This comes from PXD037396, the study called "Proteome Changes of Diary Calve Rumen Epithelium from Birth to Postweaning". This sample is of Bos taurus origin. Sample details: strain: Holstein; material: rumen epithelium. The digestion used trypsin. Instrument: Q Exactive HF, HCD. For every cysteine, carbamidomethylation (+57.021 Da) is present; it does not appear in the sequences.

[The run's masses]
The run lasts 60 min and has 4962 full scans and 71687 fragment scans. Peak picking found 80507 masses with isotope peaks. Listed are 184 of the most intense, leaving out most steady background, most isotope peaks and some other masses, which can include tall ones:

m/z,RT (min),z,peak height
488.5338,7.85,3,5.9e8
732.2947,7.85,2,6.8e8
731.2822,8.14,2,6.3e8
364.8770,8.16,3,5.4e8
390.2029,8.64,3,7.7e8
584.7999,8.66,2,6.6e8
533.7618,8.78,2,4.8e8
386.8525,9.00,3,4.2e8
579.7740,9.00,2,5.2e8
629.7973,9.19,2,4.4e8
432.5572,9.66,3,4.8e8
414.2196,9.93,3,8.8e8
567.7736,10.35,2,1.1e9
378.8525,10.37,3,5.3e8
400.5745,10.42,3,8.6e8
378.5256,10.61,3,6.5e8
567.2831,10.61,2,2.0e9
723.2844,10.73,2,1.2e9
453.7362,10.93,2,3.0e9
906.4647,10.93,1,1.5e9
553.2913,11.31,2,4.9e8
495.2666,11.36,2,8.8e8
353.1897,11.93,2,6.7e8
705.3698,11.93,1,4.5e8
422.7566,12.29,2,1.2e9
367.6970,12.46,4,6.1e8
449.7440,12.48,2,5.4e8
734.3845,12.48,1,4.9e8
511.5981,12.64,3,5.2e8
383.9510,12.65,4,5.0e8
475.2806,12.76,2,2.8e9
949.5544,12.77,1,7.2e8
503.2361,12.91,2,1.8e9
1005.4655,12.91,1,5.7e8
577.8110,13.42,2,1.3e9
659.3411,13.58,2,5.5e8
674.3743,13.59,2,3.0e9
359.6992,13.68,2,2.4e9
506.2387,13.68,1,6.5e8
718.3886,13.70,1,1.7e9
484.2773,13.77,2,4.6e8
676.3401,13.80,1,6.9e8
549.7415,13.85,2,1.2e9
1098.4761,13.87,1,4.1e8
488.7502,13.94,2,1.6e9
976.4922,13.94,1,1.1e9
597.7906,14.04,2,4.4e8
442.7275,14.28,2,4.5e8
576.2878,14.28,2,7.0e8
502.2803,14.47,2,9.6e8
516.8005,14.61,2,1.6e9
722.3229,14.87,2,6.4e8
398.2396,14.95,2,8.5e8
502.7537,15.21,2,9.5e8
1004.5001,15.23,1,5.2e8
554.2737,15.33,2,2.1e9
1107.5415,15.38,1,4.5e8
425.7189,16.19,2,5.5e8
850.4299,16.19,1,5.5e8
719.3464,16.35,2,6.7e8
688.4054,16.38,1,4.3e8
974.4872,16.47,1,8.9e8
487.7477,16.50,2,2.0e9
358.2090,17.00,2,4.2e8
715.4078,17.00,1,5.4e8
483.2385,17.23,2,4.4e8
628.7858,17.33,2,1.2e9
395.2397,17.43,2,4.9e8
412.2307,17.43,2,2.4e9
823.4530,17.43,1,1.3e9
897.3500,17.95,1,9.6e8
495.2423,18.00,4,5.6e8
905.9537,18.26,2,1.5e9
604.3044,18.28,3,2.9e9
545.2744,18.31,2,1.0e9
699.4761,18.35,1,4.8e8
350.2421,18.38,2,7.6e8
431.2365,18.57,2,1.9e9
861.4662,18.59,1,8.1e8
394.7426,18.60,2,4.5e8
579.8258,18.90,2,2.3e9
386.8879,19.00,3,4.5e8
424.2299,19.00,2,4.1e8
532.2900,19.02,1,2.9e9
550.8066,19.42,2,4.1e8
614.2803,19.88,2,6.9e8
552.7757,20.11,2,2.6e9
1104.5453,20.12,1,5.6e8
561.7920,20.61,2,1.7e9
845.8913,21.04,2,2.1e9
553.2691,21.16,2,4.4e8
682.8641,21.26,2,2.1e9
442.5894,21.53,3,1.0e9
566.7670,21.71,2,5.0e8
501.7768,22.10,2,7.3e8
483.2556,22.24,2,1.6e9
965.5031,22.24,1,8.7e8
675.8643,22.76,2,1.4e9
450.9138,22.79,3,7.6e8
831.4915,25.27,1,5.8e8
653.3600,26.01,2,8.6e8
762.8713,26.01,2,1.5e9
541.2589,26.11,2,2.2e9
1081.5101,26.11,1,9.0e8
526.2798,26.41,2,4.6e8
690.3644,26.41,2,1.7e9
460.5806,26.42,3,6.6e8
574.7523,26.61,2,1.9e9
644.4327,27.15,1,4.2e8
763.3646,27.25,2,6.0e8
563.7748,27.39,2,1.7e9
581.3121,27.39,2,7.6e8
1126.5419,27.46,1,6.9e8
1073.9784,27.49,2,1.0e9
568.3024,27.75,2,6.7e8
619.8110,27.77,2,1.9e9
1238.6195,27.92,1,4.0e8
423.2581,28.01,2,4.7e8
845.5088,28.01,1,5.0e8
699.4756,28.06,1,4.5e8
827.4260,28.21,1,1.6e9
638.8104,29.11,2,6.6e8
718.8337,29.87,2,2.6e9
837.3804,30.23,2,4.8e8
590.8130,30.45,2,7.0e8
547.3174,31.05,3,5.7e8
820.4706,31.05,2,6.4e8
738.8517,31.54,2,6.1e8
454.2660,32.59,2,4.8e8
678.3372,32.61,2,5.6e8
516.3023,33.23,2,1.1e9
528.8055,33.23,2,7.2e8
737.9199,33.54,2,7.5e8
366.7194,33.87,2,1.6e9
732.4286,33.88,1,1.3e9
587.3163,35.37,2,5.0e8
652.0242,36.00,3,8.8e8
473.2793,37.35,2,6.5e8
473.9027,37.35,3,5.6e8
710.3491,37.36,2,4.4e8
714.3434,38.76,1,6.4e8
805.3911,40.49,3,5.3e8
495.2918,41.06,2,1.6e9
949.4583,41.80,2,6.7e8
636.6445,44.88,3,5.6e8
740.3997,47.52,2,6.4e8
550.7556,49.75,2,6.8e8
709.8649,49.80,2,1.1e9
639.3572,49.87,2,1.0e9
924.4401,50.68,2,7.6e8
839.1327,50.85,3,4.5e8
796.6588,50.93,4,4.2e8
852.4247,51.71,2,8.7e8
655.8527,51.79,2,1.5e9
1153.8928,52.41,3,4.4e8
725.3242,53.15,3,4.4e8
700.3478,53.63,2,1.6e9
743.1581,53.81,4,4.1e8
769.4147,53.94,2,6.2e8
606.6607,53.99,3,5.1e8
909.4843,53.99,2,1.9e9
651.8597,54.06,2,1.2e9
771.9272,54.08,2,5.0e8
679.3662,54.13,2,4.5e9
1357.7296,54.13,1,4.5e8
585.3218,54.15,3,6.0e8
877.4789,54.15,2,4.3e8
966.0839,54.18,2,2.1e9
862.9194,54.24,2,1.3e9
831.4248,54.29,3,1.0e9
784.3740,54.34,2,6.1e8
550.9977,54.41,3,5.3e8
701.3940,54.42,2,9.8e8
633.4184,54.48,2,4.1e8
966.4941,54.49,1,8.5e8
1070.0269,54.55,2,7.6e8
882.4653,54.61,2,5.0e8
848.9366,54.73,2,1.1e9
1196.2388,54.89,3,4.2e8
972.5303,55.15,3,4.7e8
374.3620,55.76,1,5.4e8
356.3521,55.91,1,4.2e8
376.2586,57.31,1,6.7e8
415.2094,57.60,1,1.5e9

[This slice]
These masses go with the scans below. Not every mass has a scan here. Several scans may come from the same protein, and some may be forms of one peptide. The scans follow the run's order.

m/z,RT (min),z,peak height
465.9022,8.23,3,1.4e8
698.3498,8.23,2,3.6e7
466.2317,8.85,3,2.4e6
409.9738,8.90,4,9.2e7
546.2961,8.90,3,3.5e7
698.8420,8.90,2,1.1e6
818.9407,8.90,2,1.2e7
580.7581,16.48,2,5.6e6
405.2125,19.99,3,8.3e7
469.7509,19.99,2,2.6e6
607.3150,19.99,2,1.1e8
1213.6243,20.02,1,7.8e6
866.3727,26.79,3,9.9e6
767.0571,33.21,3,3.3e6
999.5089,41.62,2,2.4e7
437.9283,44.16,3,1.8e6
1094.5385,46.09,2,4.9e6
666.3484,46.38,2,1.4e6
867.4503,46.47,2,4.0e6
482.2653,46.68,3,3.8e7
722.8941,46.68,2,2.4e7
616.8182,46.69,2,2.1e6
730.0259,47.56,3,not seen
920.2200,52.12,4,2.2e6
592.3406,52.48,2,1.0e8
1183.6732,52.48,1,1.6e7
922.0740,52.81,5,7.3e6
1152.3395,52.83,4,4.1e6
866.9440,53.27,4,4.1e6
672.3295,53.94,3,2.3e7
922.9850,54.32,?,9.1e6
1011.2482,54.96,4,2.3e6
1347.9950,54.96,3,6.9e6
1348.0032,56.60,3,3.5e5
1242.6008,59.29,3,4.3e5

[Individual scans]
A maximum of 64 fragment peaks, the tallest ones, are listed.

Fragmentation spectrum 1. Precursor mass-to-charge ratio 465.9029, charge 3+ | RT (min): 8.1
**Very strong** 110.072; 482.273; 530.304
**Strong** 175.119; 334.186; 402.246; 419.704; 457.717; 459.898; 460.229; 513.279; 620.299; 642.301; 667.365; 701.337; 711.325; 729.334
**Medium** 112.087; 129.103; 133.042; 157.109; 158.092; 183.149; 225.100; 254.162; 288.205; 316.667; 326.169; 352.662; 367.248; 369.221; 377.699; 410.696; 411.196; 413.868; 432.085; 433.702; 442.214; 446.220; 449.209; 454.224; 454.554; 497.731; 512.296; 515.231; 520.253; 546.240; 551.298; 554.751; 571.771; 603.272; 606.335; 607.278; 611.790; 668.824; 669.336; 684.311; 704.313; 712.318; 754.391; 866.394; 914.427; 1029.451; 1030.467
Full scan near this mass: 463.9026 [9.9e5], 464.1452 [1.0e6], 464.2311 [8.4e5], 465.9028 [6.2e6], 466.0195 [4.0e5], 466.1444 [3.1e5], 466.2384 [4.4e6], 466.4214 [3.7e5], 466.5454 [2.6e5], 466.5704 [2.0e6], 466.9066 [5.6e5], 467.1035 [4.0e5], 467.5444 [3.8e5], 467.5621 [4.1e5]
Top hit: RPIDCSHQNLR
Estimated probability: 0.99
Also possible: none in contention
Source protein: Alpha-2-macroglobulin like 1 (A2ML1, F1MB32)
Fragment ions: H immonium = 110.072, R-NH3 immonium = 112.087, C(cam) immonium = 133.042, y1-H2O = 157.109, y1-NH3 = 158.092, y1 = 175.119, int SH = 225.100, b2 = 254.162, y2 = 288.205, int PID = 326.169, y5 2+ = 334.186, b3 = 367.248, y6 2+ = 377.699, y3 = 402.246, y10 3+ = 413.868, b7 2+ = 433.702, y7-NH3 2+ = 449.209, y7 2+ = 457.717, parent-H2O 3+ = 459.898, parent-NH3 3+ = 460.229, b4 = 482.273, b8 2+ = 497.731, y4-H2O = 512.296, y4-NH3 = 513.279, y8 2+ = 515.231, y4 = 530.304, b9-NH3 2+ = 546.240, b9 2+ = 554.751, y9 2+ = 571.771, y10-NH3 2+ = 611.790, y10 2+ = 620.299, b5 = 642.301, y5 = 667.365, a6 = 701.337, b6-H2O = 711.325, b6 = 729.334, y6 = 754.391, b7 = 866.394, y7 = 914.427, y8 = 1029.451

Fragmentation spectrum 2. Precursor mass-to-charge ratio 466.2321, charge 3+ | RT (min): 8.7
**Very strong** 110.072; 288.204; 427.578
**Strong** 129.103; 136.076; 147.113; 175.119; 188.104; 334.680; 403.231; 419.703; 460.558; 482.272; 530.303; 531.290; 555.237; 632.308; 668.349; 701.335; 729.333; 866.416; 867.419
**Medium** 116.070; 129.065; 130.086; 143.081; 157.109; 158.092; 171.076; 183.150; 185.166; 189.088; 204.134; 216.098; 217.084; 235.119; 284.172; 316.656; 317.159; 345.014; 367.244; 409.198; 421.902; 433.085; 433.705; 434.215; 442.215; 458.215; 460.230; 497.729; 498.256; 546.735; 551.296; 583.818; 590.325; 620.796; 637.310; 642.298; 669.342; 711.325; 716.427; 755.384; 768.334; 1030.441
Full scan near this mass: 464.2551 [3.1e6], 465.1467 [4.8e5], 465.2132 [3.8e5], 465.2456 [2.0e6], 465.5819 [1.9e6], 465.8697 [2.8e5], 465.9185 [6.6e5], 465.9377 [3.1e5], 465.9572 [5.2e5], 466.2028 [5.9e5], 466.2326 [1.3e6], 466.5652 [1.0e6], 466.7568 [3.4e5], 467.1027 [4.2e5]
Compared with scan 1, this peptide measures about 0.99 Da heavier. Recurring here: scan 1's b3, b4, b5, b6, b7 2+, b8 2+, y1 and y2. Moved by the same mass, divided by the ion's charge: that scan's b9 2+ to 555.237, y3 to 403.231, y4 to 531.290, y5 to 668.349, y5 2+ to 334.680.
Top hit: RPIDCSHQN(deam)LR
Estimated probability: 0.99
Also possible: none in contention
Source protein: Alpha-2-macroglobulin like 1 (A2ML1, F1MB32)
Fragment ions: H immonium = 110.072, y1-H2O = 157.109, y1-NH3 = 158.092, y1 = 175.119, y2 = 288.204, y5 2+ = 334.680, b3 = 367.244, y3 = 403.231, b7 2+ = 433.705, y7 2+ = 458.215, parent-H2O 3+ = 460.230, parent-NH3 3+ = 460.558, b4 = 482.272, b8 2+ = 497.729, y4 = 531.290, b9-NH3 2+ = 546.735, b9 2+ = 555.237, y10 2+ = 620.796, b5 = 642.298, y5 = 668.349, b6-H2O = 711.325, b6 = 729.333, y6 = 755.384, y8 = 1030.441

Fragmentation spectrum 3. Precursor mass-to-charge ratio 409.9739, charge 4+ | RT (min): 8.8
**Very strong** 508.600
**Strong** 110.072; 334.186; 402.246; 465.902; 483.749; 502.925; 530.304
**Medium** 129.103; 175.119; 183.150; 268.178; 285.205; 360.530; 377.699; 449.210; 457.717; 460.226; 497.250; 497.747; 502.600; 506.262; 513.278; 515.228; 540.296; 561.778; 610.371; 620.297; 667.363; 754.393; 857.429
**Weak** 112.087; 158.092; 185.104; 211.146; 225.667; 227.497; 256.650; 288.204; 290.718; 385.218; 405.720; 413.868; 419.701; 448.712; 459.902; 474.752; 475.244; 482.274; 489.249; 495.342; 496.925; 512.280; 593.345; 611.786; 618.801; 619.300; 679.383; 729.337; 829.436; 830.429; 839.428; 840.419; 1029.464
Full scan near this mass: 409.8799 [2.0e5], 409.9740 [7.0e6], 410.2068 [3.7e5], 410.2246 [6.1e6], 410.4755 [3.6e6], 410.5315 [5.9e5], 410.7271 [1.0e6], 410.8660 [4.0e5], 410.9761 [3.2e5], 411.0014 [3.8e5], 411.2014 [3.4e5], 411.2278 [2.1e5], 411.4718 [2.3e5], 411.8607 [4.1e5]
Against scan 1, the neutral mass is about 241.18 Da heavier. Shared peaks include that scan's y5, y5 2+, y6, y6 2+, y7 2+, y8 2+, y10 2+ and y10 3+. Shifted by that mass: that scan's b2 to 495.342 (b4 here).
Top hit: IKRPIDCSHQNLR
Estimated probability: 0.99
Also possible: none in contention
Source protein: Alpha-2-macroglobulin like 1 (A2ML1, F1MB32)
Fragment ions: H immonium = 110.072, R-NH3 immonium = 112.087, y1-NH3 = 158.092, y1 = 175.119, int KR = 285.205, y2 = 288.204, y5 2+ = 334.186, y6 2+ = 377.699, y3-NH3 = 385.218, y3 = 402.246, parent-NH3 4+ = 405.720, y10 3+ = 413.868, y7-H2O 2+ = 448.712, y7 2+ = 457.717, y11 3+ = 465.902, int RPID = 482.274, b4 = 495.342, y12 3+ = 508.600, y4-NH3 = 513.278, y8 2+ = 515.228, y4 = 530.304, y10-NH3 2+ = 611.786, y10 2+ = 620.297, y5 = 667.363, y6 = 754.393

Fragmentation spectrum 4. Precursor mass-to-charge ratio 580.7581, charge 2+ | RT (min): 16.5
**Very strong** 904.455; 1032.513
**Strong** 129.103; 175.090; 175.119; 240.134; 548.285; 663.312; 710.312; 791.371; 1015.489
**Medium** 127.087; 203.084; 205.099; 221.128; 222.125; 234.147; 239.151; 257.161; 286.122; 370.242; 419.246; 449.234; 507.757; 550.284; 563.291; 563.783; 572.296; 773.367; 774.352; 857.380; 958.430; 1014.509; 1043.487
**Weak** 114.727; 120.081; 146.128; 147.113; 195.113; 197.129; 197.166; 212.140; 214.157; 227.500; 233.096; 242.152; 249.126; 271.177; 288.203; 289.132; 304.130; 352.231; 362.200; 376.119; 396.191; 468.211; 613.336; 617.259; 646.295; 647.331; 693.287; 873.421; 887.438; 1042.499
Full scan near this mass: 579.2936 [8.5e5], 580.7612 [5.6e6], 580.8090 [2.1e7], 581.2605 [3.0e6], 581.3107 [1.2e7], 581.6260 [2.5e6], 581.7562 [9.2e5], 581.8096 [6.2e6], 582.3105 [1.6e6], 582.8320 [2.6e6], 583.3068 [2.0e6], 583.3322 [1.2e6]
Top hit: AMTFCTSQSK
Estimated probability: 0.99
Also possible: none in contention
Source protein: Alpha-2-macroglobulin like 1 (A2ML1, F1MB32)
Fragment ions: F immonium = 120.081, y1-H2O = 129.103, y1 = 147.113, a2 = 175.090, b2 = 203.084, y2 = 234.147, b3-H2O = 286.122, b3 = 304.130, y3 = 362.200, y4 = 449.234, y5 = 550.284, y6-NH3 = 693.287, y6 = 710.312, y7 = 857.380, y8 = 958.430

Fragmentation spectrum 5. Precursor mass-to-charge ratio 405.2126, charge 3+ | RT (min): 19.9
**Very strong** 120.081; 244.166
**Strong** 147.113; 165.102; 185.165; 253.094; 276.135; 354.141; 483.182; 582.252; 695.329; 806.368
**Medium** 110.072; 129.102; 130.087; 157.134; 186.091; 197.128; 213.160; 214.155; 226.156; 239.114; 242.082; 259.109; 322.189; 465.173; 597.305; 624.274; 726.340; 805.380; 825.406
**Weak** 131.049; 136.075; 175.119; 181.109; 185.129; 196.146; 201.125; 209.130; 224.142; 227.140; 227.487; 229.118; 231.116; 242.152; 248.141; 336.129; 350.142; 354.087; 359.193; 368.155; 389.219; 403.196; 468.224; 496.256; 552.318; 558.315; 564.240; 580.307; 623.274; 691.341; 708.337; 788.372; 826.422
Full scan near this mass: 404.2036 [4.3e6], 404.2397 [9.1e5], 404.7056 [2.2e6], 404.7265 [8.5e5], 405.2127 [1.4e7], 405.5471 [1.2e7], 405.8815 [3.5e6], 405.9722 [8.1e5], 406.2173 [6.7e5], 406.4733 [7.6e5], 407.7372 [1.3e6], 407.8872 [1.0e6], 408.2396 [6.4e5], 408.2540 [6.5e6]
Top hit: FQLVETHDPK
Estimated probability: 0.99
Also possible: none in contention
Source protein: Alpha-2-macroglobulin like 1 (A2ML1, F1MB32)
Fragment ions: H immonium = 110.072, F immonium = 120.081, y1-H2O = 129.102, y1-NH3 = 130.087, y1 = 147.113, int LV-CO = 185.165, int VE-CO = 201.125, int LV = 213.160, int QL-CO = 214.155, y2-H2O = 226.156, y2-NH3 = 227.140, int VE = 229.118, int TH = 239.114, int QL = 242.152, y2 = 244.166, a2 = 248.141, int HD = 253.094, b2-NH3 = 259.109, b2 = 276.135, int THD-H2O = 336.129, int THD = 354.141, y3 = 359.193, int ETH = 368.155, b3 = 389.219, int ETHD = 483.182, y4 = 496.256, y5 = 597.305, y6-H2O = 708.337, y6 = 726.340, y7 = 825.406

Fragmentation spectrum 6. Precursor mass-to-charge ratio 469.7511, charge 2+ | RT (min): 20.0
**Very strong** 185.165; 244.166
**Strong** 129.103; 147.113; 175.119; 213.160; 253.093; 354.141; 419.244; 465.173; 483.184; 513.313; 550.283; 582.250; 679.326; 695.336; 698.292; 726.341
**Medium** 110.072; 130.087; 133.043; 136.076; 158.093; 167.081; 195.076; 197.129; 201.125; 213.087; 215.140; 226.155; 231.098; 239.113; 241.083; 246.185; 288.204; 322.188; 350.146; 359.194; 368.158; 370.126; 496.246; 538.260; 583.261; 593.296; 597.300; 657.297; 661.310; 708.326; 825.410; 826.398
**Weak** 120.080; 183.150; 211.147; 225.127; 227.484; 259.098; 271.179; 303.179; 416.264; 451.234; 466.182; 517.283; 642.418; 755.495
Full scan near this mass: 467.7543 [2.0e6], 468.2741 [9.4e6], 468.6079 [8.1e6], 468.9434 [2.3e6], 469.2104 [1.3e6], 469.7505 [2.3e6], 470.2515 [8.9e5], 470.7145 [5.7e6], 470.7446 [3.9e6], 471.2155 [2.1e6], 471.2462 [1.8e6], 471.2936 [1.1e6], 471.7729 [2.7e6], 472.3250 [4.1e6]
Against scan 5, the neutral mass is about 275.13 Da lighter. The two peak together, so the shorter may have broken off the longer in the ion source. Recurring here: that scan's y1, y2, y3, y4, y5, y6 and y7.
Top hit: LVETHDPK
Estimated probability: 0.99
Also possible: none in contention
Source protein: Alpha-2-macroglobulin like 1 (A2ML1, F1MB32)
Fragment ions: H immonium = 110.072, y1-H2O = 129.103, y1-NH3 = 130.087, y1 = 147.113, a2 = 185.165, b2 = 213.160, y2-H2O = 226.155, y2 = 244.166, int HDP = 350.146, int THD = 354.141, y3 = 359.194, int ETH = 368.158, int ETHD = 483.184, y4 = 496.246, y5 = 597.300, b6 = 695.336, y6-H2O = 708.326, y6 = 726.341, y7 = 825.410

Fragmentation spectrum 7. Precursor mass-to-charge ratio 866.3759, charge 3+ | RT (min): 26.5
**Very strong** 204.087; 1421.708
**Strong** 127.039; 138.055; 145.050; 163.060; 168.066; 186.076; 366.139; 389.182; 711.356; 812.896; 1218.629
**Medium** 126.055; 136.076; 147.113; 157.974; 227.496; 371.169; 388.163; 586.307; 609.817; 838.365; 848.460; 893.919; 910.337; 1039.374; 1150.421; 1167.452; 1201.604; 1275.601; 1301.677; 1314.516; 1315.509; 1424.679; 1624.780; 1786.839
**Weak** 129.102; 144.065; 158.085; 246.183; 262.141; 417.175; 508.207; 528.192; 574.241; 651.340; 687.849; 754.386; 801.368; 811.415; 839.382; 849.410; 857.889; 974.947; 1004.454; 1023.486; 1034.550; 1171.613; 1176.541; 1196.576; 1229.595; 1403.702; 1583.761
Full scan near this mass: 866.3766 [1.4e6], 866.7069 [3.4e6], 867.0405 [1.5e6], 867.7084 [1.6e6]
Top hit: SYHWN(HexNAc2Hex6)ITAVK
Estimated probability: 0.90
Also possible: none in contention
Source protein: Alpha-2-macroglobulin like 1 (A2ML1, F1MB32)
Fragment ions: y1-H2O = 129.102, Y immonium = 136.076, HexNAc fragment = 138.055, HexNAc fragment = 144.065, y1 = 147.113, HexNAc-2H2O = 168.066, HexNAc-H2O = 186.076, HexNAc = 204.087, y2 = 246.183, HexHexNAc = 366.139, b3 = 388.163, Hex2HexNAc = 528.192, b4 = 574.241, Y0 2+ = 609.817, Y1 2+ = 711.356, b6 = 801.368, Y2 2+ = 812.896, Y3 2+ = 893.919, Y4 2+ = 974.947, Y0 = 1218.629, Y1 = 1421.708, Y2 = 1624.780, Y3 = 1786.839

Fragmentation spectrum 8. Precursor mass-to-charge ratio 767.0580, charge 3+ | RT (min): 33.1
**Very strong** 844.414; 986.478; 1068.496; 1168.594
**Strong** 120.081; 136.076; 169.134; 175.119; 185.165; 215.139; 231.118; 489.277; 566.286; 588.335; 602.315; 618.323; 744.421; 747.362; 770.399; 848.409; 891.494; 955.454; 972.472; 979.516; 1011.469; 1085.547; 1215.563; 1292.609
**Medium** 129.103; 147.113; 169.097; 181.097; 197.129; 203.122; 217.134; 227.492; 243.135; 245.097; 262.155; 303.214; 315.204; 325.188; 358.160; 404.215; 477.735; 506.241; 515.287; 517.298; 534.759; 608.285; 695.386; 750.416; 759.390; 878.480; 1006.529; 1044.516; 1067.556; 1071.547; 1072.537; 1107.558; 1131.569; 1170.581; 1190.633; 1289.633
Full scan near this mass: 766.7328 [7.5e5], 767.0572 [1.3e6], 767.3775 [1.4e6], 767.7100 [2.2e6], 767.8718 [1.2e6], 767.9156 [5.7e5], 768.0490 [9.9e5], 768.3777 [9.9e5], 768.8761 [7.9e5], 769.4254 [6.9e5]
Top hit: PM(ox)AFKPAPFQPVQPEESQVR
Estimated probability: 0.60
Also possible: P(ox)MAFKPAPFQPVQPEESQVR (confidence 0.35)
Source protein: Alpha-2-macroglobulin like 1 (A2ML1, F1MB32)
Fragment ions for the leading candidate: F immonium = 120.081, y1 = 175.119, b2-CH4SO = 181.097, b2 = 245.097, int QPV = 325.188, y8-H2O 2+ = 477.735, y4 = 489.277, b10 2+ = 566.286, y5 = 618.323, b7-CH4SO = 695.386, y6 = 747.362, b7 = 759.390, y7 = 844.414, y8-NH3 = 955.454, y8 = 972.472, b9-NH3 = 986.478, y9 = 1071.547, b10 = 1131.569, y10 = 1168.594

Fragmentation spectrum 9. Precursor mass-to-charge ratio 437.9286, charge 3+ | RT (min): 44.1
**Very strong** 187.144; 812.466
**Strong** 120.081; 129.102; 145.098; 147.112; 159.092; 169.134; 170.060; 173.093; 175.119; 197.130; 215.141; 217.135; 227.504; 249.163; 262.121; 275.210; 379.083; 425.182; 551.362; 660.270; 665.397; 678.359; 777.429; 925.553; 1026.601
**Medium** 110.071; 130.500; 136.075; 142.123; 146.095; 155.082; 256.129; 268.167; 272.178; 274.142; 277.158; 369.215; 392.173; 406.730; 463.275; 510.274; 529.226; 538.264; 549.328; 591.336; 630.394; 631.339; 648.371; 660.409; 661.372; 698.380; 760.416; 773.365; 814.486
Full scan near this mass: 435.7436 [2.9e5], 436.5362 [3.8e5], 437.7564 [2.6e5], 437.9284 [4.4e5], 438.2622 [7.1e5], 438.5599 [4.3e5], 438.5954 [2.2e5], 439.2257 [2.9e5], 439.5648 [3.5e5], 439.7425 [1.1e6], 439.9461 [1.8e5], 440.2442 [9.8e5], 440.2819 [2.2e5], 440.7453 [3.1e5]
Top hit: LTATIFNYLKK
Estimated probability: 0.99
Also possible: none in contention
Source protein: Alpha-2-macroglobulin like 1 (A2ML1, F1MB32)
Fragment ions: F immonium = 120.081, y1-H2O = 129.102, Y immonium = 136.075, int TA-CO = 145.098, y1 = 147.112, int TA-H2O = 155.082, int TA = 173.093, a2 = 187.144, b2-H2O = 197.130, b2 = 215.141, int YL-CO = 249.163, int TAT-H2O = 256.129, int FN = 262.121, b3-H2O = 268.167, int TAT = 274.142, y2 = 275.210, int YL = 277.158, b4-H2O = 369.215, y6 2+ = 406.730, int FNY = 425.182, y7 2+ = 463.275, int IFNY = 538.264, y9 2+ = 549.328, y4 = 551.362, y10-NH3 2+ = 591.336, y5-NH3 = 648.371, y5 = 665.397, y6 = 812.466, y7 = 925.553, y8 = 1026.601

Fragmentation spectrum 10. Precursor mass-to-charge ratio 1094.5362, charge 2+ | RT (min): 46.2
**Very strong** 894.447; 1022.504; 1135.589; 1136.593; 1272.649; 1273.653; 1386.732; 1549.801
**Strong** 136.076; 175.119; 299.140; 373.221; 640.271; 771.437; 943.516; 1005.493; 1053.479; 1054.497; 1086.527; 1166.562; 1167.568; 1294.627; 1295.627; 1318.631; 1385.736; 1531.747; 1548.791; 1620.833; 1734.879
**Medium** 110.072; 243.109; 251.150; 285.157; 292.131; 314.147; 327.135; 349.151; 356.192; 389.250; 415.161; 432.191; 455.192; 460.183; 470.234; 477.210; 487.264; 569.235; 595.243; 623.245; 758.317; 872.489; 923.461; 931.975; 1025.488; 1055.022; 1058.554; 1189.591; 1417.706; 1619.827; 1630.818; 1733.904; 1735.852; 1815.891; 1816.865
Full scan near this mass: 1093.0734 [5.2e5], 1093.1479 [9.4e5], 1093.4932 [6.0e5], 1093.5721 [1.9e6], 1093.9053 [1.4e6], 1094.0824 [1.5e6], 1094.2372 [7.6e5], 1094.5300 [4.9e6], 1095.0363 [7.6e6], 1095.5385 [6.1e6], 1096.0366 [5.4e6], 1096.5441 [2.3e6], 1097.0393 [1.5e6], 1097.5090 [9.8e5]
Top hit: YYQNAYLHLQPFYNPTR
Estimated probability: 0.99
Also possible: none in contention
Source protein: Alpha-2-macroglobulin like 1 (A2ML1, F1MB32)
Fragment ions: H immonium = 110.072, Y immonium = 136.076, y1 = 175.119, int QN = 243.109, int LH = 251.150, int YQ = 292.131, a2 = 299.140, int QNA = 314.147, b2 = 327.135, int NAY = 349.151, y3-NH3 = 356.192, y3 = 373.221, b3 = 455.192, y4-NH3 = 470.234, int YQNA = 477.210, y4 = 487.264, b4 = 569.235, b5-NH3 = 623.245, b5 = 640.271, y7 = 894.447, y8 = 1022.504, a8 = 1025.488, b8 = 1053.479, y9 = 1135.589, y9 isotope = 1136.593, b9 = 1166.562, b9 isotope = 1167.568, y10 = 1272.649, y10 isotope = 1273.653, b10 = 1294.627, y11 = 1385.736, y11 isotope = 1386.732, y12 = 1548.791, y13 = 1619.827, y13 isotope = 1620.833

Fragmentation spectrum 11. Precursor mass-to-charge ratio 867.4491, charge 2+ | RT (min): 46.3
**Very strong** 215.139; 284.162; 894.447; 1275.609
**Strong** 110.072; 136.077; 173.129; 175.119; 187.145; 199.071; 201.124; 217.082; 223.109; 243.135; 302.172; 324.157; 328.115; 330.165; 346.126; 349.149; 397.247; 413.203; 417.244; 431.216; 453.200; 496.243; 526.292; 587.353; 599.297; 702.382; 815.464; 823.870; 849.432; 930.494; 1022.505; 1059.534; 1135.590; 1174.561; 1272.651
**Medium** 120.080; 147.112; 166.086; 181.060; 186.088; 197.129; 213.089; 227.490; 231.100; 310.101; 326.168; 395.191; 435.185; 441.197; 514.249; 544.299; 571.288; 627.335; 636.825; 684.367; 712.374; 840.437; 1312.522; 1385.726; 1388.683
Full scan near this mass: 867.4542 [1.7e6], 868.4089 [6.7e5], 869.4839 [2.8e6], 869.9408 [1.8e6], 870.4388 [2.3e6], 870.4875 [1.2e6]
Relative to scan 10, the neutral mass is about 454.17 Da lighter. Shared peaks include that scan's y1, y7, y8, y9, y10 and y11. Moved by the same mass: that scan's b8 to 599.297 (b5 here), b9 to 712.374 (b6 here), b10 to 840.437 (b7 here).
Top hit: NAYLHLQPFYNPTR
Estimated probability: 0.99
Also possible: none in contention
Source protein: Alpha-2-macroglobulin like 1 (A2ML1, F1MB32)
Fragment ions: H immonium = 110.072, F immonium = 120.080, Y immonium = 136.077, y1 = 175.119, b2 = 186.088, b3 = 349.149, b5 = 599.297, y10 2+ = 636.825, y11-H2O 2+ = 684.367, b6 = 712.374, b7 = 840.437, y7 = 894.447, y8 = 1022.505, y9 = 1135.590, y10 = 1272.651, y11 = 1385.726

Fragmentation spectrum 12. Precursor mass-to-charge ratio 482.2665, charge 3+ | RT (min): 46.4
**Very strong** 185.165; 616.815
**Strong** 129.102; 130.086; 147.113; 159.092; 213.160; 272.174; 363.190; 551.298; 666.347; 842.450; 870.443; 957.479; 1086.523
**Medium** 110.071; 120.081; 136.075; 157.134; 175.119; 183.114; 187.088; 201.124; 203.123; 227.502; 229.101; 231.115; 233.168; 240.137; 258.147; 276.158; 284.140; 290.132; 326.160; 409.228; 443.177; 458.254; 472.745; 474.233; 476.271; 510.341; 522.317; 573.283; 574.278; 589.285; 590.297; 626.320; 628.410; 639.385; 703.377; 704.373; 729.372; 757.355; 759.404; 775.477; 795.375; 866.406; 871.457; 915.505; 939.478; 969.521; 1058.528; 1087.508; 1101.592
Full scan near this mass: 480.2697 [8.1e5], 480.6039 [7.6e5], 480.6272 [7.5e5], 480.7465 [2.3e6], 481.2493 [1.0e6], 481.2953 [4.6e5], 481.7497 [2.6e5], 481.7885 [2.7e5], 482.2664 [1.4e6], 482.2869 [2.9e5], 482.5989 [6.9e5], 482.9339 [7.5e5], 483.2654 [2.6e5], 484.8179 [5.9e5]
Top hit: LVMWRPWISEK
Estimated probability: 0.99
Also possible: none in contention
Source protein: Alpha-2-macroglobulin like 1 (A2ML1, F1MB32)
Fragment ions: y1-H2O = 129.102, y1-NH3 = 130.086, y1 = 147.113, W immonium = 159.092, int IS-H2O = 183.114, a2 = 185.165, int IS = 201.124, int VM-CO = 203.123, b2 = 213.160, int VM = 231.115, y2-H2O = 258.147, y2 = 276.158, int PW = 284.140, y3 = 363.190, y7 2+ = 458.254, int MWR = 474.233, y4 = 476.271, y8 2+ = 551.298, y9 2+ = 616.815, int WRPW = 626.320, y10 2+ = 666.347, y6 = 759.404, y7 = 915.505, b7 = 969.521, y8 = 1101.592

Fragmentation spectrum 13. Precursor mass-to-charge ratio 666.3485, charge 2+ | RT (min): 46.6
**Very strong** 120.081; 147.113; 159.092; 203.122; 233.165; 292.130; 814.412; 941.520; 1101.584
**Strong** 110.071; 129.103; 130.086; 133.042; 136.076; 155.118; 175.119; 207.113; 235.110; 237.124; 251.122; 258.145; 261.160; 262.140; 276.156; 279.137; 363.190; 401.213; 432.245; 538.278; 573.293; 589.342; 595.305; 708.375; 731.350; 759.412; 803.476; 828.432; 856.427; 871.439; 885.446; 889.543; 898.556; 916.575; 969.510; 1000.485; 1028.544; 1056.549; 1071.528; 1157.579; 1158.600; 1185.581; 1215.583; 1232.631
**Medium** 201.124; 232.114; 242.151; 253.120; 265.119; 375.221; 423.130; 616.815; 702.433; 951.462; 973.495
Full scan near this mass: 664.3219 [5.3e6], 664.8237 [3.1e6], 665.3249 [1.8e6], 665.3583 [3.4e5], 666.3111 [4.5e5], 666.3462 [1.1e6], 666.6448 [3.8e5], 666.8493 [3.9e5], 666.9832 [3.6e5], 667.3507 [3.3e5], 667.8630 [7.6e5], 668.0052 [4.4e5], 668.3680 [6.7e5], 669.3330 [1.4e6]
Relative to scan 12, the neutral mass is about 113.10 Da lighter. The peaks in common include scan 12's y1, y2, y3, y6, y8 and y9 2+. Shifted by that mass: scan 12's b7 to 856.427 (b6 here).
Top hit: VMWRPWISEK
Estimated probability: 0.99
Also possible: none in contention
Source protein: Alpha-2-macroglobulin like 1 (A2ML1, F1MB32)
Fragment ions: y1-H2O = 129.103, y1-NH3 = 130.086, y1 = 147.113, W immonium = 159.092, a2 = 203.122, y2-H2O = 258.145, y2 = 276.156, y3 = 363.190, b4 = 573.293, y9 2+ = 616.815, y6 = 759.412, a6 = 828.432, b6 = 856.427, a7 = 941.520, b7 = 969.510, a8 = 1028.544, b8 = 1056.549, y8 = 1101.584, b9 = 1185.581, y9-NH3 = 1215.583, y9 = 1232.631

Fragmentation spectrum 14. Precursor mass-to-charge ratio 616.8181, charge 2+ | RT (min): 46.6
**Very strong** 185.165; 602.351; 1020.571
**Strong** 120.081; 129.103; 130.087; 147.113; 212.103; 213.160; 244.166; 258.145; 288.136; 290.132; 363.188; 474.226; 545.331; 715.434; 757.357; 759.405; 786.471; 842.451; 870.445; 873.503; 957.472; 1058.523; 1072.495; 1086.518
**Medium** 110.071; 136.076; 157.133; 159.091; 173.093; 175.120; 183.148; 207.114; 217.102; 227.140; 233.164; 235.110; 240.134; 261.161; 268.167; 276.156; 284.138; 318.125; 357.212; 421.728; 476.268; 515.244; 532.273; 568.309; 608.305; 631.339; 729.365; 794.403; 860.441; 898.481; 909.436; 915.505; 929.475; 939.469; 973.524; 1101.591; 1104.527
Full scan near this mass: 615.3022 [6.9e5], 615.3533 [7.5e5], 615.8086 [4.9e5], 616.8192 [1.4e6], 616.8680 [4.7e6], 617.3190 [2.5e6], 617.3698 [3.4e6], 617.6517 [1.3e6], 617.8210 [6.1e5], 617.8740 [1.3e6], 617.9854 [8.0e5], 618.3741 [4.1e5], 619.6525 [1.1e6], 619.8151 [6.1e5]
Relative to scan 13, the neutral mass is about 99.06 Da lighter. Shared peaks include that scan's y1, y2, y3, y6 and y8. Moved by the same mass: scan 13's b4 to 474.226 (b3 here), b6 to 757.357 (b5 here), b7 to 870.445 (b6 here), b8 to 957.472 (b7 here), b9 to 1086.518 (b8 here).
Top hit: MWRPWISEK
Estimated probability: 0.99
Also possible: none in contention
Source protein: Alpha-2-macroglobulin like 1 (A2ML1, F1MB32)
Fragment ions: y1-H2O = 129.103, y1-NH3 = 130.087, y1 = 147.113, W immonium = 159.091, y2-H2O = 258.145, y2 = 276.156, a2 = 290.132, b2 = 318.125, y3 = 363.188, b3 = 474.226, y4 = 476.268, parent-NH3 2+ = 608.305, a5 = 729.365, b5 = 757.357, y6 = 759.405, a6 = 842.451, b6 = 870.445, y7-NH3 = 898.481, y7 = 915.505, a7 = 929.475, b7-H2O = 939.469, b7 = 957.472, a8 = 1058.523, b8 = 1086.518, y8 = 1101.591

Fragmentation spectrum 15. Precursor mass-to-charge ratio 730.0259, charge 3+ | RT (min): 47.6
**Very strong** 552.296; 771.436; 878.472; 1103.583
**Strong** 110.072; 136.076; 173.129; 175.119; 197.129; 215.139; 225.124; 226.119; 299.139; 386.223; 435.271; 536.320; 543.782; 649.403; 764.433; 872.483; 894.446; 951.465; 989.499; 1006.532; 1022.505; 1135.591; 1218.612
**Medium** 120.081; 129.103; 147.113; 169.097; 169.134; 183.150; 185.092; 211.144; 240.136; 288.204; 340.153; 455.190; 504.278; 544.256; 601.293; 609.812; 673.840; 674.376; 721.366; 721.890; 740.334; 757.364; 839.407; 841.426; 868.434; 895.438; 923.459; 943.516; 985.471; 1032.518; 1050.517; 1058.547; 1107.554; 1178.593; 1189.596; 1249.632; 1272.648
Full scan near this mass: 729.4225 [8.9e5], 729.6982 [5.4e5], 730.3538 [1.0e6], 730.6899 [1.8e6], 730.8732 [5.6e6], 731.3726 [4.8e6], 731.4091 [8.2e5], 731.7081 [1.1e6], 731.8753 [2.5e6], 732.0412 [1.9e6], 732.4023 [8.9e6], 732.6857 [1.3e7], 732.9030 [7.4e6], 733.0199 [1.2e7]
The same neutral mass as scan 10, at another charge. Shared peaks include that scan's b3, y1, y7, y8, y9 and y10.
Top hit: YYQNAYLHLQPFYNPTR
Estimated probability: 0.90
Also possible: none in contention
Source protein: Alpha-2-macroglobulin like 1 (A2ML1, F1MB32)
Fragment ions: H immonium = 110.072, F immonium = 120.081, Y immonium = 136.076, y1 = 175.119, a2 = 299.139, b3 = 455.190, y7 = 894.446, y8 = 1022.505, y9 = 1135.591, y10 = 1272.648

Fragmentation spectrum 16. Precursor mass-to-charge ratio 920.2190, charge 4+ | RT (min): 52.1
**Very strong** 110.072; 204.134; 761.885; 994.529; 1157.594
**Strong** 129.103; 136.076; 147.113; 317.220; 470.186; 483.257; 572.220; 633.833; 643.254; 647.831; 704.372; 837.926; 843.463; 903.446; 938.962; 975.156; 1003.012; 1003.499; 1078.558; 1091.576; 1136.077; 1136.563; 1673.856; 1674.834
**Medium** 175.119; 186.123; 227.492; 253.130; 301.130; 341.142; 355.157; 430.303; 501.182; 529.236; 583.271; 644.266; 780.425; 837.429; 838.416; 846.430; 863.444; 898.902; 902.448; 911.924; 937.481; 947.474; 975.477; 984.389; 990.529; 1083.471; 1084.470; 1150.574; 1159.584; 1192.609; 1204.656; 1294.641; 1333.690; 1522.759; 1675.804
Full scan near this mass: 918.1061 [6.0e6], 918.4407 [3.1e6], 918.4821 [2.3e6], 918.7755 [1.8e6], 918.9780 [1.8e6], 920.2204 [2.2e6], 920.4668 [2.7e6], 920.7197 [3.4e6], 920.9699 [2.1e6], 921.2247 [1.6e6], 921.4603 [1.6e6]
Top hit: GRPQEVLVDYHIDPADAKPDQEITFSYYLIGK
Estimated probability: 0.99
Also possible: none in contention
Source protein: Alpha-2-macroglobulin like 1 (A2ML1, F1MB32)
Fragment ions: H immonium = 110.072, y1-H2O = 129.103, Y immonium = 136.076, y1 = 147.113, y2-H2O = 186.123, y2 = 204.134, int YH = 301.130, y3 = 317.220, y4 = 430.303, int PDQE = 470.186, int PADAK = 483.257, int PDQEI = 583.271, b11 2+ = 647.831, b12 2+ = 704.372, b13 2+ = 761.885, b7 = 780.425, y14 2+ = 837.429, y14 2+ isotope = 837.926, y7 = 843.463, b16 2+ = 903.446, b17 2+ = 938.962, y8 = 990.529, b9 = 994.529, b18 2+ = 1003.012, y19 2+ = 1078.558, y9 = 1091.576, y20 2+ = 1136.077, b10 = 1157.594, y21 2+ = 1192.609, y10 = 1204.656, b11 = 1294.641, y11 = 1333.690, b13 = 1522.759, y14 = 1673.856, y29-NH3 2+ = 1675.804

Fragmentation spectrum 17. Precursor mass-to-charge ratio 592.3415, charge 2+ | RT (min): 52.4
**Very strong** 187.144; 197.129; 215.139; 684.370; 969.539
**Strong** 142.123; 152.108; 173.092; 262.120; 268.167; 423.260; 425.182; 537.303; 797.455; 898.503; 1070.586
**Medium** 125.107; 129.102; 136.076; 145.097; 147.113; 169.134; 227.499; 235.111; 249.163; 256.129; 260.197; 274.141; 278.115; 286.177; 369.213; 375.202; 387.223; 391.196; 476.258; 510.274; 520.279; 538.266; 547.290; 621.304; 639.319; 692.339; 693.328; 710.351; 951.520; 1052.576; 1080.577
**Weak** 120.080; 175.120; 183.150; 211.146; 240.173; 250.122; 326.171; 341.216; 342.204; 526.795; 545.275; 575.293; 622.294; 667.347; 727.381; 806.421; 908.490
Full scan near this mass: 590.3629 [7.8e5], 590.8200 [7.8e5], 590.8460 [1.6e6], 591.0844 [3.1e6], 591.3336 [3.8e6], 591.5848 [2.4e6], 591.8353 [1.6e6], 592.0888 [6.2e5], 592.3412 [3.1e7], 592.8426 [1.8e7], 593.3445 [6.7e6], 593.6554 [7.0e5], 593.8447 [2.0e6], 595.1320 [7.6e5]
Against scan 9, the neutral mass is about 128.10 Da lighter. The peaks in common include scan 9's b2 and y1. Shifted by that mass: that scan's y4 to 423.260 (y3 here), y5 to 537.303 (y4 here), y6 to 684.370 (y5 here), y7 to 797.455 (y6 here), y8 to 898.503 (y7 here).
Top hit: LTATIFNYLK
Estimated probability: 0.99
Also possible: none in contention
Source protein: Alpha-2-macroglobulin like 1 (A2ML1, F1MB32)
Fragment ions: F immonium = 120.080, y1-H2O = 129.102, Y immonium = 136.076, int TA-CO = 145.097, y1 = 147.113, int TA = 173.092, a2 = 187.144, b2-H2O = 197.129, b2 = 215.139, int TAT-H2O = 256.129, y2 = 260.197, int FN = 262.120, b3-H2O = 268.167, int TAT = 274.141, int NY = 278.115, b3 = 286.177, b4-H2O = 369.213, int IFN = 375.202, b4 = 387.223, int NYL = 391.196, y3 = 423.260, int FNY = 425.182, y4-NH3 = 520.279, y9-H2O 2+ = 526.795, y4 = 537.303, int IFNY = 538.266, y5-NH3 = 667.347, y5 = 684.370, y6 = 797.455, y7 = 898.503, y8 = 969.539, y9-H2O = 1052.576, y9 = 1070.586

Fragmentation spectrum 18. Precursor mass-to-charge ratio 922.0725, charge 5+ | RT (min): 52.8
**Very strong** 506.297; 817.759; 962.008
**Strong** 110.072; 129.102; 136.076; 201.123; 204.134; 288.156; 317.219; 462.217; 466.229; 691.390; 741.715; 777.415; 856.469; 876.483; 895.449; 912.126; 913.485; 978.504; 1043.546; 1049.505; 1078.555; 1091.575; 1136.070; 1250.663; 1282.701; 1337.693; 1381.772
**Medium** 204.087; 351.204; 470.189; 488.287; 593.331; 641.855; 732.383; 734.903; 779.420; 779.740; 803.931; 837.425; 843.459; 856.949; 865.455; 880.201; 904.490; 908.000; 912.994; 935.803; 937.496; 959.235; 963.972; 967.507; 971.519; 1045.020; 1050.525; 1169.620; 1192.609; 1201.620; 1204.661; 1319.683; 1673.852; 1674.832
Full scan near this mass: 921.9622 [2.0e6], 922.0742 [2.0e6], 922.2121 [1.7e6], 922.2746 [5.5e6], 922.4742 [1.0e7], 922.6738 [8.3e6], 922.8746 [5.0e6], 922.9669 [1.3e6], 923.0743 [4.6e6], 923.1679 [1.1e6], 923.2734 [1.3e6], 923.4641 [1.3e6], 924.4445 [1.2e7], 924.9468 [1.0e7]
Compared with scan 16, the neutral mass is about 928.48 Da heavier. Recurring here: scan 16's y7, y9, y10, y14, y14 2+, y19 2+, y20 2+ and y21 2+.
Top hit: RLSGILECGRPQEVLVDYHIDPADAKPDQEITFSYYLIGK
Estimated probability: 0.90
Also possible: none in contention
Source protein: Alpha-2-macroglobulin like 1 (A2ML1, F1MB32)
Fragment ions: H immonium = 110.072, y1-H2O = 129.102, Y immonium = 136.076, int LS = 201.123, y2 = 204.134, y3 = 317.219, int PDQE = 470.189, b19 3+ = 741.715, b20 3+ = 779.420, b21 3+ = 817.759, y14 2+ = 837.425, y7 = 843.459, y23 3+ = 895.449, b16 2+ = 904.490, b24 3+ = 912.126, b25 3+ = 935.803, b17 2+ = 962.008, b26 3+ = 978.504, b18 2+ = 1043.546, y19 2+ = 1078.555, y9 = 1091.575, y20 2+ = 1136.070, y21 2+ = 1192.609, y10 = 1204.661, y14 = 1673.852

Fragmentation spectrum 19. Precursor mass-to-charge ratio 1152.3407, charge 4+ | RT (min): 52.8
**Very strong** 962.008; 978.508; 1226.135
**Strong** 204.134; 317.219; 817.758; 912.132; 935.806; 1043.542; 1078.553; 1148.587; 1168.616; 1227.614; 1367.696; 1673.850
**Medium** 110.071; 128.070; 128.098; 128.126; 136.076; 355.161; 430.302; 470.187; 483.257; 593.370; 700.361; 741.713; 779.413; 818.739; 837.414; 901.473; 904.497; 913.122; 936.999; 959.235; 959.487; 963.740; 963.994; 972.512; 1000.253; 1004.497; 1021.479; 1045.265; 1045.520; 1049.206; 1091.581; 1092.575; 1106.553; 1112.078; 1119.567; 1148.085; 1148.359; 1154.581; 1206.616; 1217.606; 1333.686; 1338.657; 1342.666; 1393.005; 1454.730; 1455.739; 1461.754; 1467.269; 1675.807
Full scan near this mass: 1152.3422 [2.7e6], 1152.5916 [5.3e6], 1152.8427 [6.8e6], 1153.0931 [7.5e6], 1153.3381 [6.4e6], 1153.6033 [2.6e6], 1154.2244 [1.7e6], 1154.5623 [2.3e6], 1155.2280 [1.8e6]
The same neutral mass as scan 18, at another charge and at about the same time. The peaks in common include that scan's b25 3+, b26 3+, y2, y3, y9, y14, y14 2+ and y19 2+.
Top hit: RLSGILECGRPQEVLVDYHIDPADAKPDQEITFSYYLIGK
Estimated probability: 0.90
Also possible: none in contention
Source protein: Alpha-2-macroglobulin like 1 (A2ML1, F1MB32)
Fragment ions: H immonium = 110.071, Y immonium = 136.076, y2 = 204.134, y3 = 317.219, int PQE = 355.161, y4 = 430.302, int PDQE = 470.187, int PADAK = 483.257, y5 = 593.370, b19 3+ = 741.713, b20 3+ = 779.413, b21 3+ = 817.758, y14 2+ = 837.414, y15 2+ = 901.473, b16 2+ = 904.497, b24 3+ = 912.132, b25 3+ = 935.806, y16 2+ = 936.999, b17 2+ = 962.008, y8-H2O = 972.512, b26 3+ = 978.508, y26 3+ = 1004.497, b18 2+ = 1043.542, b28 3+ = 1049.206, y19 2+ = 1078.553, y9 = 1091.581, y9 isotope = 1092.575, b19 2+ = 1112.078, parent-NH3 4+ = 1148.085, b20 2+ = 1168.616, b21-NH3 2+ = 1217.606, b21 2+ = 1226.135, y11 = 1333.686, b35 3+ = 1338.657, y23 2+ = 1342.666, b12 = 1367.696, b36 3+ = 1393.005, y12 = 1461.754, b26 2+ = 1467.269, y14 = 1673.850, y29-NH3 2+ = 1675.807

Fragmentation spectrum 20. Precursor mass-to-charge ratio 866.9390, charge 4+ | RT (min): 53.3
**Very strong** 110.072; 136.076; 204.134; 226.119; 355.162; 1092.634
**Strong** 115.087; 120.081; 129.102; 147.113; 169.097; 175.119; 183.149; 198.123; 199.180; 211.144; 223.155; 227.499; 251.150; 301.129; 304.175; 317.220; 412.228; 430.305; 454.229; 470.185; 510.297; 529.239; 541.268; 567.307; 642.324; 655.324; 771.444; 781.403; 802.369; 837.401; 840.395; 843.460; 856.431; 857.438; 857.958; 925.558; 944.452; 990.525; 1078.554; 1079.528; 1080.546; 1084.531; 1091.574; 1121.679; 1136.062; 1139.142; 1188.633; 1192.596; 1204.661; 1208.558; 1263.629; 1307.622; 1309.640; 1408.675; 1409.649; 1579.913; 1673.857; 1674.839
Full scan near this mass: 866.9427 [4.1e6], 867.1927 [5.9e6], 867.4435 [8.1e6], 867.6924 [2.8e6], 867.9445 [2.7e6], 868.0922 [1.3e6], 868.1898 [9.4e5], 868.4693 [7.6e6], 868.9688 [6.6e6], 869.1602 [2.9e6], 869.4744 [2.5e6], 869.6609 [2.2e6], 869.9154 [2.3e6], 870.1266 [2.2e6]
Against scan 16, the neutral mass is about 213.12 Da lighter. The peaks in common include scan 16's y7, y8, y9, y10, y14, y19 2+, y20 2+ and y21 2+. Moved by the same mass, divided by the ion's charge: scan 16's b7 to 567.307 (b5 here), b9 to 781.403 (b7 here), b11 2+ to 541.268 (b9 2+ here), b13 to 1309.640 (b11 here), b13 2+ to 655.324 (b11 2+ here).
Top hit: PQEVLVDYHIDPADAKPDQEITFSYYLIGK
Estimated probability: 0.99
Also possible: none in contention
Source protein: Alpha-2-macroglobulin like 1 (A2ML1, F1MB32)
Fragment ions: H immonium = 110.072, F immonium = 120.081, y1-H2O = 129.102, Y immonium = 136.076, y1 = 147.113, int PA = 169.097, a2 = 198.123, y2 = 204.134, int HI-CO = 223.155, b2 = 226.119, int HI = 251.150, int YH = 301.129, y3 = 317.220, b3 = 355.162, y4 = 430.305, b4 = 454.229, int PDQE = 470.185, int DYHI = 529.239, b9 2+ = 541.268, b5 = 567.307, b11 2+ = 655.324, b7 = 781.403, y7 = 843.460, y8 = 990.525, y19 2+ = 1078.554, y28 3+ = 1080.546, y9 = 1091.574, y20 2+ = 1136.062, y21 2+ = 1192.596, y10 = 1204.661, b11 = 1309.640, y14 = 1673.857

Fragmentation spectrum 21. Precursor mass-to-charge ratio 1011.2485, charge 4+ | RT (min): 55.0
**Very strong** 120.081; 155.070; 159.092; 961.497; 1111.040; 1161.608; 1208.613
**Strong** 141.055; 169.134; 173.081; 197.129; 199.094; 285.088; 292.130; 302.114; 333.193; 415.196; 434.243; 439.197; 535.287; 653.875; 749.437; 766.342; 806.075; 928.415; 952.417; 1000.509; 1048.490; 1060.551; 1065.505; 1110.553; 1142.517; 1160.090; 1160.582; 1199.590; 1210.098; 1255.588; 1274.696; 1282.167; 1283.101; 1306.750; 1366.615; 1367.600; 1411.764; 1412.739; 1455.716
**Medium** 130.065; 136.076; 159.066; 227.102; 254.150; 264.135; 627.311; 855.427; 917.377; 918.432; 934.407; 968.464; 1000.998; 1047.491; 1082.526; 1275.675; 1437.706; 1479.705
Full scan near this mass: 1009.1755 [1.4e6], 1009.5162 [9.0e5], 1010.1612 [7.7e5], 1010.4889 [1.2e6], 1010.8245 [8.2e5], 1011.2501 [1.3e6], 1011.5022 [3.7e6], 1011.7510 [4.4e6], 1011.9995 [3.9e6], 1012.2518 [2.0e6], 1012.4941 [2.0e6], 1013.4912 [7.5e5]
Top hit: QYFPETWLWDLFPVGYSGEESVHITVPDTITTWK
Estimated probability: 0.99
Also possible: none in contention
Source protein: Alpha-2-macroglobulin like 1 (A2ML1, F1MB32)
Fragment ions: F immonium = 120.081, Y immonium = 136.076, W immonium = 159.092, int PV-CO = 169.134, int PV = 197.129, int PE = 227.102, int PVG = 254.150, a2 = 264.135, b2 = 292.130, int WD = 302.114, y2 = 333.193, int LWD = 415.196, y3 = 434.243, b3 = 439.197, y4 = 535.287, int PETWL = 627.311, b6 = 766.342, y22 3+ = 806.075, y15-NH3 2+ = 855.427, b7-H2O = 934.407, b7 = 952.417, y8 = 961.497, y18 2+ = 1000.509, b8-H2O = 1047.491, b8-NH3 = 1048.490, y9 = 1060.551, b8 = 1065.505, y20 2+ = 1110.553, y21 2+ = 1160.090, y21 2+ isotope = 1160.582, y10 = 1161.608, y22-H2O 2+ = 1199.590, y22 2+ = 1208.613, y11 = 1274.696, b10 = 1366.615, y12 = 1411.764, b11 = 1479.705

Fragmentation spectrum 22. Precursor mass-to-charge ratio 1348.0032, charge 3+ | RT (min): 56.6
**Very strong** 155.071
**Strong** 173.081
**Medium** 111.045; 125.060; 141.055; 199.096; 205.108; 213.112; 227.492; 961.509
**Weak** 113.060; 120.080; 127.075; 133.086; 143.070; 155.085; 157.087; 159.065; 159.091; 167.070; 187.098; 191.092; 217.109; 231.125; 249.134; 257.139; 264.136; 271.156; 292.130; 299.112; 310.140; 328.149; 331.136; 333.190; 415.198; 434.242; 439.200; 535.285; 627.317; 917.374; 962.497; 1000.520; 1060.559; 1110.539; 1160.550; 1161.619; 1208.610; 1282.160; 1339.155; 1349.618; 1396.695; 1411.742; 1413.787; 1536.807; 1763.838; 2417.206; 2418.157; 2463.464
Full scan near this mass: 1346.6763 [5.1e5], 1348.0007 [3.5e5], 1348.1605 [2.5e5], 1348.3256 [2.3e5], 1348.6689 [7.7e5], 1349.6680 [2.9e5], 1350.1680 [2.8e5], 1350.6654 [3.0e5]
Same neutral mass as scan 21, in a different charge state, but 2 min later. Recurring here: scan 21's y4, y8, y9, y10, y12, y18 2+, y20 2+ and y22 2+.
Top hit: QYFPETWLWDLFPVGYSGEESVHITVPDTITTWK
Estimated probability: 0.90
Also possible: none in contention
Source protein: Alpha-2-macroglobulin like 1 (A2ML1, F1MB32)
Fragment ions: F immonium = 120.080, W immonium = 159.091, a2 = 264.136, b2 = 292.130, y2 = 333.190, y3 = 434.242, b3 = 439.200, y4 = 535.285, y8 = 961.509, y18 2+ = 1000.520, y9 = 1060.559, y20 2+ = 1110.539, y10 = 1161.619, y22 2+ = 1208.610, y23 2+ = 1282.160, y12 = 1411.742

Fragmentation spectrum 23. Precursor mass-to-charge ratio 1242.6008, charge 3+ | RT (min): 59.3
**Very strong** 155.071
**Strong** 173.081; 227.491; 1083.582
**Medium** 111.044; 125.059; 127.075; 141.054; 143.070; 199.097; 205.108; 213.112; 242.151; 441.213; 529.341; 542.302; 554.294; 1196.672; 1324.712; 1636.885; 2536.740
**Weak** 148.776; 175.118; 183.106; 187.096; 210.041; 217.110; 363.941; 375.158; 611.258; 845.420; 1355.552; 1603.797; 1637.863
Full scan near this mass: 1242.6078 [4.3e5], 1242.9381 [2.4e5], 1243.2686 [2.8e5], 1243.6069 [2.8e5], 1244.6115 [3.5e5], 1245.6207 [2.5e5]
Top hit: IQFSVEMCFDNQVSLGFSPSQQLPGADVDLQLR
Estimated probability: 0.60
Also possible: none in contention
Source protein: Alpha-2-macroglobulin like 1 (A2ML1, F1MB32), if the peptide is right
Fragment ions: y1 = 175.118, b2 = 242.151, int PSQQ = 441.213, y4 = 529.341, y10 2+ = 542.302, int PSQQL = 554.294, y10 = 1083.582, y11 = 1196.672, y12 = 1324.712, y15 = 1636.885

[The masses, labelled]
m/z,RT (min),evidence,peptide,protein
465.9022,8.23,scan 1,RPIDCSHQNLR,A2ML1
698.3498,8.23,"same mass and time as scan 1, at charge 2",RPIDCSHQNLR,A2ML1
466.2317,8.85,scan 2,RPIDCSHQN(deam)LR,A2ML1
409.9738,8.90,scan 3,IKRPIDCSHQNLR,A2ML1
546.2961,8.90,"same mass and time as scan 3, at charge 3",IKRPIDCSHQNLR,A2ML1
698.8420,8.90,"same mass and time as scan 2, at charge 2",RPIDCSHQN(deam)LR,A2ML1
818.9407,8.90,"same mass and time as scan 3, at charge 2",IKRPIDCSHQNLR,A2ML1
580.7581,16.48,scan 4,AMTFCTSQSK,A2ML1
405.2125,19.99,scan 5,FQLVETHDPK,A2ML1
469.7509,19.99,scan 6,LVETHDPK,A2ML1
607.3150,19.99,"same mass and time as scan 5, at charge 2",FQLVETHDPK,A2ML1
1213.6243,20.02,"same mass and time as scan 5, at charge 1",FQLVETHDPK,A2ML1
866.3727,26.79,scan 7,SYHWN(HexNAc2Hex6)ITAVK,A2ML1
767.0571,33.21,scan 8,PM(ox)AFKPAPFQPVQPEESQVR (site uncertain),A2ML1
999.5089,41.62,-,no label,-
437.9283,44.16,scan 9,LTATIFNYLKK,A2ML1
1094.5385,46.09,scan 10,YYQNAYLHLQPFYNPTR,A2ML1
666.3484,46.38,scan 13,VMWRPWISEK,A2ML1
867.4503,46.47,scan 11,NAYLHLQPFYNPTR,A2ML1
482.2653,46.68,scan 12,LVMWRPWISEK,A2ML1
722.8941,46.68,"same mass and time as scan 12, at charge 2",LVMWRPWISEK,A2ML1
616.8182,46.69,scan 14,MWRPWISEK,A2ML1
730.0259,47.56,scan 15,YYQNAYLHLQPFYNPTR,A2ML1
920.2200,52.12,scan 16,GRPQEVLVDYHIDPADAKPDQEITFSYYLIGK,A2ML1
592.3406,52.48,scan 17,LTATIFNYLK,A2ML1
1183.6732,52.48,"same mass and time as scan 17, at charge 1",LTATIFNYLK,A2ML1
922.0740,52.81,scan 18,RLSGILECGRPQEVLVDYHIDPADAKPDQEITFSYYLIGK,A2ML1
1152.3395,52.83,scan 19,RLSGILECGRPQEVLVDYHIDPADAKPDQEITFSYYLIGK,A2ML1
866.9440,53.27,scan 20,PQEVLVDYHIDPADAKPDQEITFSYYLIGK,A2ML1
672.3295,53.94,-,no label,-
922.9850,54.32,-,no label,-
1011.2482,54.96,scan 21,QYFPETWLWDLFPVGYSGEESVHITVPDTITTWK,A2ML1
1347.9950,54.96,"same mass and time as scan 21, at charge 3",QYFPETWLWDLFPVGYSGEESVHITVPDTITTWK,A2ML1
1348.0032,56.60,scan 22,QYFPETWLWDLFPVGYSGEESVHITVPDTITTWK,A2ML1
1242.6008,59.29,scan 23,IQFSVEMCFDNQVSLGFSPSQQLPGADVDLQLR (uncertain),"A2ML1, if the peptide is right"

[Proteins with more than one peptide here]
- Scans 1, 2, 3, 4, 5, 6, 7, 8, 9, 10, 11, 12, 13, 14, 15, 16, 17, 18, 19, 20, 21 and 22: 18 peptides of Alpha-2-macroglobulin like 1 (A2ML1, F1MB32). These scans cover residues 421-430, 435-451, 458-497, 659-669, 689-701, 715-778, 812-822 and 857-866 of its 1458 residues. Scan 23 may belong here too.